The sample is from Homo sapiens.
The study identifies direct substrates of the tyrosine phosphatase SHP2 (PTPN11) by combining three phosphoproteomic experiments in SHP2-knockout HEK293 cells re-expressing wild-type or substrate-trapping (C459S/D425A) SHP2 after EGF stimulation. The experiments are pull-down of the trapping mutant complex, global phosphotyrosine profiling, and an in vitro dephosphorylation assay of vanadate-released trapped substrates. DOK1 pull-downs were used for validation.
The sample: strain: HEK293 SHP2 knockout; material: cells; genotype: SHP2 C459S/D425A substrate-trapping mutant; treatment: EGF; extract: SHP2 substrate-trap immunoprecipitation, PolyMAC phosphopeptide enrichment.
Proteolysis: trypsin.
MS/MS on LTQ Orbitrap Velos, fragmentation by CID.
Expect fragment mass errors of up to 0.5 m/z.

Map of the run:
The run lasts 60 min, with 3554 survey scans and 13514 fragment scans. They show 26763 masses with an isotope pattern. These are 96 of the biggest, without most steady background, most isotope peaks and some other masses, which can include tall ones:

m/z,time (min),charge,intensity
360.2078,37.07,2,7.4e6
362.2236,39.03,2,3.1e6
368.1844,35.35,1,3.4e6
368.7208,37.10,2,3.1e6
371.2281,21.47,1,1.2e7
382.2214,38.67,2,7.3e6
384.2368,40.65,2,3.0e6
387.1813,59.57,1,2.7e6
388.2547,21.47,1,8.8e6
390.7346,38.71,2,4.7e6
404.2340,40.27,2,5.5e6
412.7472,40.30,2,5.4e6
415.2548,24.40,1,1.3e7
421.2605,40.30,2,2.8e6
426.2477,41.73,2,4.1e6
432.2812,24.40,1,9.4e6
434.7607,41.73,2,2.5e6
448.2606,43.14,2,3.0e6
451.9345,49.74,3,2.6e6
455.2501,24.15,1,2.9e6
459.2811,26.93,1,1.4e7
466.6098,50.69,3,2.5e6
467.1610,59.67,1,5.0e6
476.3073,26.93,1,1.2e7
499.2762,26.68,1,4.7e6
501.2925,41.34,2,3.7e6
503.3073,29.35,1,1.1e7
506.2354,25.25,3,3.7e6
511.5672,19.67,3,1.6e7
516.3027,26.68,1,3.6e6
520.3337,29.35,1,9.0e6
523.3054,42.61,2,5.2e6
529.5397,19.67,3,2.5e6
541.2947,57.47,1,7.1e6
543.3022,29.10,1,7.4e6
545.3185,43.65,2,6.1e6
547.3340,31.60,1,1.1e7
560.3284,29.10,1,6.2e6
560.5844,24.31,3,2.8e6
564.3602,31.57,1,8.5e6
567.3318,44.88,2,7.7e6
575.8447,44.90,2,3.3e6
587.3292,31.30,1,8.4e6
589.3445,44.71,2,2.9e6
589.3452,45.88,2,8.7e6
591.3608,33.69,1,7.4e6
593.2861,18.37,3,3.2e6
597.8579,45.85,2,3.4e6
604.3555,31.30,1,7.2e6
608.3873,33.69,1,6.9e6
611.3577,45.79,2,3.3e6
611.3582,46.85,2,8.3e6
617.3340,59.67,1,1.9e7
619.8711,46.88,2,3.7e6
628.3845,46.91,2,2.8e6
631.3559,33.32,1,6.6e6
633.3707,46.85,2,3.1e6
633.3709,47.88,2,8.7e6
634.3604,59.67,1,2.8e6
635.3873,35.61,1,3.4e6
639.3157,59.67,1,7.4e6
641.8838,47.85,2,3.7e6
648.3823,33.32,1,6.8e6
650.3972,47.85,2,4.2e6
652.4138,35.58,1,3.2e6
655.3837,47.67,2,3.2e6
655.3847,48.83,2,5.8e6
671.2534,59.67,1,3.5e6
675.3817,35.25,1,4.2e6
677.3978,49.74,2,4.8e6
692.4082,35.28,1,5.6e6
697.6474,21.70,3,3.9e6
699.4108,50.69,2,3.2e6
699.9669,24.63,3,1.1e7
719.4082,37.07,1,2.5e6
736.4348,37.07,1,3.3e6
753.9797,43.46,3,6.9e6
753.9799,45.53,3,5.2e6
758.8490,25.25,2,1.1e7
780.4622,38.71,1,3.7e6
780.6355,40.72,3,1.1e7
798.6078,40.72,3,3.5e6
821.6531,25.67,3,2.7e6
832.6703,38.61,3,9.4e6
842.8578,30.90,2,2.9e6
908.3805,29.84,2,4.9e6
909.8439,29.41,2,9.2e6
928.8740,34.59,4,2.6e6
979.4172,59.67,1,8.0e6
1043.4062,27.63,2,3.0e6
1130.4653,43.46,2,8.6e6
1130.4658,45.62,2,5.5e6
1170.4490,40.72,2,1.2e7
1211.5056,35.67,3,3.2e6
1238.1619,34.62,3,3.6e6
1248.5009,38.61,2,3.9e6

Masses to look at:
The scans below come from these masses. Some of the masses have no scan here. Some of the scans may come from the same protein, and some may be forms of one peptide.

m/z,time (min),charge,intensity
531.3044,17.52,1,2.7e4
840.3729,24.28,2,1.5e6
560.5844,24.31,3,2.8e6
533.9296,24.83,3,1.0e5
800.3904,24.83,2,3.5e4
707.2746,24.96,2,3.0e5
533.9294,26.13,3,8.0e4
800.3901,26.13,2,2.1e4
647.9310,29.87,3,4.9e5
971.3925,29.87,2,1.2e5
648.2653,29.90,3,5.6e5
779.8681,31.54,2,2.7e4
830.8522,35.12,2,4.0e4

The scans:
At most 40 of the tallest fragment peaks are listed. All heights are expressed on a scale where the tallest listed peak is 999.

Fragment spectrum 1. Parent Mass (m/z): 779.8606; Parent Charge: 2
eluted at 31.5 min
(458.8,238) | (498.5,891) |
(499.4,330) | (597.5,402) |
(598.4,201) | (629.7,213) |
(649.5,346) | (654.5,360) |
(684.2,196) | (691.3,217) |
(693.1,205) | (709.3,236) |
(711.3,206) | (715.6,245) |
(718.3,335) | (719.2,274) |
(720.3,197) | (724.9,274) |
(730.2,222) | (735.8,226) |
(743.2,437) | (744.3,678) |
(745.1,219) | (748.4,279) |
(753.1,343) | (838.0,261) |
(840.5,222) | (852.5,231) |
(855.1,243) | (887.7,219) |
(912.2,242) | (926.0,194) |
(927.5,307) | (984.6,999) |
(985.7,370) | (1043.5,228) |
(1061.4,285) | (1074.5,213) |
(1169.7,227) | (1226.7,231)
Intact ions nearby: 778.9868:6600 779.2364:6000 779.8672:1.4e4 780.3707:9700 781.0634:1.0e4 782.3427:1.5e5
Ion assignments: 498.5 -> y4+, 597.5 -> y5+, 840.5 -> y6+, 927.5 -> y7+, 984.6 -> y8+, 1169.7 -> y10+, 1226.7 -> y11+, 649.5 -> y12++, 693.1 -> y13++, 1061.4 -> b11+, 1043.5 -> b11-H2O+, 499.4 -> y4+ isotope, 598.4 -> y5+ isotope, 985.7 -> y8+ isotope
Putative peptide: SSSAGGQGSY[Phospho]VPLLR [high, 90%]
From: Lipolysis-stimulated lipoprotein receptor (LSR, Q86X29)

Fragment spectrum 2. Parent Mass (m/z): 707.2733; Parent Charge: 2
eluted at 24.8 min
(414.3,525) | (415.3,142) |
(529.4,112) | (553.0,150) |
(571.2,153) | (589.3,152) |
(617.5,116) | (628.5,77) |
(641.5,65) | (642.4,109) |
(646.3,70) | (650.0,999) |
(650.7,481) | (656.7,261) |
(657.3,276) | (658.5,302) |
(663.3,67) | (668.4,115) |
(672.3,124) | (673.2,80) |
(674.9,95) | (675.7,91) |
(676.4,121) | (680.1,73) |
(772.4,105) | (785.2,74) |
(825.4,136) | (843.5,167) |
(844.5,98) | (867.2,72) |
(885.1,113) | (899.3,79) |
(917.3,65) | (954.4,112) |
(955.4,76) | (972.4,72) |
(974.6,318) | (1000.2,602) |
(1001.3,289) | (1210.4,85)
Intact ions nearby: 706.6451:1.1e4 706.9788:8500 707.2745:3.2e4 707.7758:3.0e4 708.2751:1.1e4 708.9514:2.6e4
Ion assignments: 414.3 -> y4+, 529.4 -> y5+, 772.4 -> y6+, 843.5 -> y7+, 656.7 -> y10++, 571.2 -> b4+, 642.4 -> b5+, 885.1 -> b6+, 1000.2 -> b7+, 1210.4 -> b9+, 825.4 -> y7-H2O+, 954.4 -> y8-H2O+, 553.0 -> b4-H2O+, 867.2 -> b6-H2O+, 415.3 -> y4+ isotope, 844.5 -> y7+ isotope, 1001.3 -> b7+ isotope
Putative peptide: TPY[Phospho]EAY[Phospho]DPIGK [very high, 98%]
From: Kin of IRRE-like protein 1 (KIRREL1, Q96J84)

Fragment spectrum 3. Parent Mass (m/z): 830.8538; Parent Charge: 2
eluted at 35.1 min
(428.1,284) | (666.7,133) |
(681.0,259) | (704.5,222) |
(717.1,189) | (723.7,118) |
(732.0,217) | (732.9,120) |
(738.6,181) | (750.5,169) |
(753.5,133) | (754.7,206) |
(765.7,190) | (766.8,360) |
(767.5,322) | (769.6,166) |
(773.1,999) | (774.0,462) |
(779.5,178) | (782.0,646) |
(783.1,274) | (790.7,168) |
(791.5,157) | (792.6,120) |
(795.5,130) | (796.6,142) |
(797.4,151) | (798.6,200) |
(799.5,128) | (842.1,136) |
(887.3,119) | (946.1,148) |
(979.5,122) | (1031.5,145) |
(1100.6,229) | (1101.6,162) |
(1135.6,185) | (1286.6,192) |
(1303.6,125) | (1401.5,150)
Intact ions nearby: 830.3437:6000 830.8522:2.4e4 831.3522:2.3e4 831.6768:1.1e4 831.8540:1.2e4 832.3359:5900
Ion assignments: 704.5 -> y6+, 979.5 -> y8+, 795.5 -> y12++, 428.1 -> b3+, 1286.6 -> b10+, 1401.5 -> b11+, 1135.6 -> y10-H3PO4+, 1303.6 -> b11-H3PO4+, 782.0 -> precursor-H3PO4++
Putative peptide: AIY[Phospho]SS[Phospho]FKDDVDLK [moderate, 70%]; AIY[Phospho]S[Phospho]SFKDDVDLK [very low, 25%]
The doubt is over which residue is modified.
From: Kin of IRRE-like protein 1 (KIRREL1, Q96J84)

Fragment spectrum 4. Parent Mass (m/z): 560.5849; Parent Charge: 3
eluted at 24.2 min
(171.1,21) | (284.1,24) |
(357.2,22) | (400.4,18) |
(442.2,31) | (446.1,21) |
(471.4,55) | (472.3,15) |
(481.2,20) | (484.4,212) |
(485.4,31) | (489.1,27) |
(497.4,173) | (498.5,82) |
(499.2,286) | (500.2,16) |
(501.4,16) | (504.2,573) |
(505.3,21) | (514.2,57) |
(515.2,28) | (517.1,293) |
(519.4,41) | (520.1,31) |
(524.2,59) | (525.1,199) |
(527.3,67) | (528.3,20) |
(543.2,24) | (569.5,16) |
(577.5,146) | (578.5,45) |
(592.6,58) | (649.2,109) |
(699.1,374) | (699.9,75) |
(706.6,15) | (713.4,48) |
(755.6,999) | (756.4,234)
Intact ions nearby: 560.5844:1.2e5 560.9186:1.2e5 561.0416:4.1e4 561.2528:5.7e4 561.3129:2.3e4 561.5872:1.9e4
Ion assignments: 400.4 -> y4+, 497.4 -> y5+, 484.4 -> y8++, 577.5 -> y10++, 699.1 -> y11++, 755.6 -> y12++, 504.2 -> y12+++, 171.1 -> b2+, 527.3 -> b4+, 713.4 -> b6+, 592.6 -> b9++, 528.3 -> b4+ isotope
Putative peptide: AVLY[Phospho]ADY[Phospho]RAPGPAR [high, 90%]
From: Kin of IRRE-like protein 1 (KIRREL1, Q96J84)

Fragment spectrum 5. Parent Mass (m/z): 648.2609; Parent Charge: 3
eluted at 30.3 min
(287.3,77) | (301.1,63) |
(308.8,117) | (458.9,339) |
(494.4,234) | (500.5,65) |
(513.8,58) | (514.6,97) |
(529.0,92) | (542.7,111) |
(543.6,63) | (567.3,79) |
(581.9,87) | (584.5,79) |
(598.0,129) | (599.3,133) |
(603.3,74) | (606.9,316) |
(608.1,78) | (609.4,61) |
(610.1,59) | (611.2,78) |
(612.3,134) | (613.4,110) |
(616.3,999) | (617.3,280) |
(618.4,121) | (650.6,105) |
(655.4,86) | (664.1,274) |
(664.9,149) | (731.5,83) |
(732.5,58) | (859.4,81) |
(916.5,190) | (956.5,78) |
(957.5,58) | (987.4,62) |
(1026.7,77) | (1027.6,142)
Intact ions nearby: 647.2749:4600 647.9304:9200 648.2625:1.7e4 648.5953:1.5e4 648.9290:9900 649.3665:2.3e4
Ion assignments: 616.3 -> y4+, 308.8 -> y4++, 859.4 -> y5+, 916.5 -> y6+, 458.9 -> y6++, 987.4 -> y7+, 494.4 -> y7++, 606.9 -> y10++, 584.5 -> b5+, 731.5 -> b6+, 956.5 -> b9+, 1027.6 -> b10+, 514.6 -> b10++, 598.0 -> y10-H2O++, 567.3 -> b5-NH3+, 655.4 -> b12-H2O++, 599.3 -> y4-NH3+ or y15+++, 617.3 -> y4+ isotope, 957.5 -> b9+ isotope
Putative peptide: FN[Deamidated]SHPFPGAAGY[Phospho]PT[Phospho]YR [very low, 35%]; FNSHPFPGAAGY[Phospho]PTY[Phospho]R selected as M+1 [very low, 15%]; other [low, 50%]
From: Kin of IRRE-like protein 1 (KIRREL1, Q96J84), if the peptide is right

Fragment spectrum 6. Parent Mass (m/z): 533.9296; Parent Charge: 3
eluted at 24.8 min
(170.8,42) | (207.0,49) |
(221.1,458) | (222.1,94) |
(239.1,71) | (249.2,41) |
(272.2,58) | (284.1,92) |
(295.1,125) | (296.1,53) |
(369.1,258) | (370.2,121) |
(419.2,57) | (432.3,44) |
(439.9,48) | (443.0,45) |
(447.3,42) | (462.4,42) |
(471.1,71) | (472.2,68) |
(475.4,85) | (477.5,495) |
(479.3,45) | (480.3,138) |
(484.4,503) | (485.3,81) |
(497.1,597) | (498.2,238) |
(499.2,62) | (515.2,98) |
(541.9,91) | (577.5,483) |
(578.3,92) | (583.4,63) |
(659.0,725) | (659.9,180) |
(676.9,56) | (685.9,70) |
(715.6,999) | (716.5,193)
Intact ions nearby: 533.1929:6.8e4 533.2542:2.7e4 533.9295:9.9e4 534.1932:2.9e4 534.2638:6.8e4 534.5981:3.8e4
Relative to scan 4, this peptide measures about 79.97 Da lighter. The peaks in common include that scan's y5+, y8++ and y10++. Moved by the same mass, divided by the ion's charge: scan 4's b4+ to 447.3, y11++ to 659.0, y12++ to 715.6, y12+++ to 477.5.
Ion assignments: 497.1 -> y5+, 249.2 -> y5++, 484.4 -> y8++, 541.9 -> y9++, 577.5 -> y10++, 659.0 -> y11++, 715.6 -> y12++, 477.5 -> y12+++, 284.1 -> b3+, 447.3 -> b4+, 479.3 -> y5-H2O+, 480.3 -> y5-NH3+, 498.2 -> y5+ isotope
Putative peptide: AVLYADY[Phospho]RAPGPAR [high, 90%]
From: Kin of IRRE-like protein 1 (KIRREL1, Q96J84)

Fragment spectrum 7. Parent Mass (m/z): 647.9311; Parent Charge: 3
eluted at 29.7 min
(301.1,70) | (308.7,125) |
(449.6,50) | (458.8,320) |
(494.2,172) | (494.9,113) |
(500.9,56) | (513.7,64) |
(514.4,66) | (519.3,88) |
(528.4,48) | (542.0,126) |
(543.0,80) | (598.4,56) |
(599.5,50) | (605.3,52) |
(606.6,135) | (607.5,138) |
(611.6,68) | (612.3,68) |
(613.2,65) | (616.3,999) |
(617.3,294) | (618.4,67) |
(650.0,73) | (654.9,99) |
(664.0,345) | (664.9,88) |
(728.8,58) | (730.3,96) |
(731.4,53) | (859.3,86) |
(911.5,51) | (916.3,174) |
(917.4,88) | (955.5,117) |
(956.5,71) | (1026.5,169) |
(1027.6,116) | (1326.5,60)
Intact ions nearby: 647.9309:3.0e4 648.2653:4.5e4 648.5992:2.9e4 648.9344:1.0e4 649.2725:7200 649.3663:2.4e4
Ion assignments: 519.3 -> y3+, 616.3 -> y4+, 308.7 -> y4++, 859.3 -> y5+, 916.3 -> y6+, 458.8 -> y6++, 494.2 -> y7++, 606.6 -> y10++, 728.8 -> y12++, 730.3 -> b6+, 955.5 -> b9+, 1026.5 -> b10+, 513.7 -> b10++, 542.0 -> b11++, 1326.5 -> b12+, 664.0 -> b12++, 654.9 -> b12-H2O++, 617.3 -> y4+ isotope, 731.4 -> b6+ isotope, 917.4 -> y6+ isotope, 956.5 -> b9+ isotope, 1027.6 -> b10+ isotope
Putative peptide: FNSHPFPGAAGY[Phospho]PTY[Phospho]R [high, 90%]
From: Kin of IRRE-like protein 1 (KIRREL1, Q96J84)

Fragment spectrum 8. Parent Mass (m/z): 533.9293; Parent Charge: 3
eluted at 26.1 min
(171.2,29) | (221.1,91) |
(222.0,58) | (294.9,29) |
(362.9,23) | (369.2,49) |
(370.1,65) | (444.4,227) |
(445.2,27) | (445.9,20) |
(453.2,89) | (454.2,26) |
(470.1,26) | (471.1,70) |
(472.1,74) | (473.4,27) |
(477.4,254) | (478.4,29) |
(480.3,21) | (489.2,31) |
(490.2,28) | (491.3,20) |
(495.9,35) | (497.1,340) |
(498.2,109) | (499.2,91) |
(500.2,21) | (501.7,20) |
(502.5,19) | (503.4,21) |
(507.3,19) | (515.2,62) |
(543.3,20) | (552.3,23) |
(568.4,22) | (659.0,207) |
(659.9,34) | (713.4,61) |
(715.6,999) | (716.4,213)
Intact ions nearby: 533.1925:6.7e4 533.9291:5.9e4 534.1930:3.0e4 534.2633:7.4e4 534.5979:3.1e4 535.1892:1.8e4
The same precursor as scan 6. A modification may sit on another residue here, which would move the fragments between the two sites. Recurring here: that scan's y5+, y11++, y12++ and y12+++.
Ion assignments: 497.1 -> y5+, 568.4 -> y6+, 362.9 -> y7++, 444.4 -> y8++, 659.0 -> y11++, 715.6 -> y12++, 477.4 -> y12+++, 171.2 -> b2+, 552.3 -> b9++, 498.2 -> y5+ isotope
Putative peptide: AVLY[Phospho]ADYRAPGPAR [very high, 98%]
From: Kin of IRRE-like protein 1 (KIRREL1, Q96J84)

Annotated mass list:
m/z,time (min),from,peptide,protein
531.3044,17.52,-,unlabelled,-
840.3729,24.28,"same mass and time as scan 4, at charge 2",AVLY[Phospho]ADY[Phospho]RAPGPAR,KIRREL1
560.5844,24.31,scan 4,AVLY[Phospho]ADY[Phospho]RAPGPAR,KIRREL1
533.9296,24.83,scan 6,AVLYADY[Phospho]RAPGPAR,KIRREL1
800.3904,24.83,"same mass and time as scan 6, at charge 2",AVLYADY[Phospho]RAPGPAR,KIRREL1
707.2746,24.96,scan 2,TPY[Phospho]EAY[Phospho]DPIGK,KIRREL1
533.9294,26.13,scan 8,AVLY[Phospho]ADYRAPGPAR,KIRREL1
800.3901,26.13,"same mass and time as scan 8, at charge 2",AVLY[Phospho]ADYRAPGPAR,KIRREL1
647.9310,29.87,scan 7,FNSHPFPGAAGY[Phospho]PTY[Phospho]R,KIRREL1
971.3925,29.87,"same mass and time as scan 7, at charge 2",FNSHPFPGAAGY[Phospho]PTY[Phospho]R,KIRREL1
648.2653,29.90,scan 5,FN[Deamidated]SHPFPGAAGY[Phospho]PT[Phospho]YR (only a guess),"KIRREL1, if the peptide is right"
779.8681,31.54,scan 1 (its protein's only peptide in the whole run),SSSAGGQGSY[Phospho]VPLLR,LSR (rests on one peptide)
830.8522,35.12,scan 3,AIY[Phospho]SS[Phospho]FKDDVDLK (site uncertain),KIRREL1

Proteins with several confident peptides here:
- Scans 2, 3, 4, 6, 7 and 8: 4 peptides of Kin of IRRE-like protein 1 (KIRREL1, Q96J84). These scans cover residues 570-582, 619-632, 690-705 and 719-729 of its 757 residues. Scan 5 may belong here too.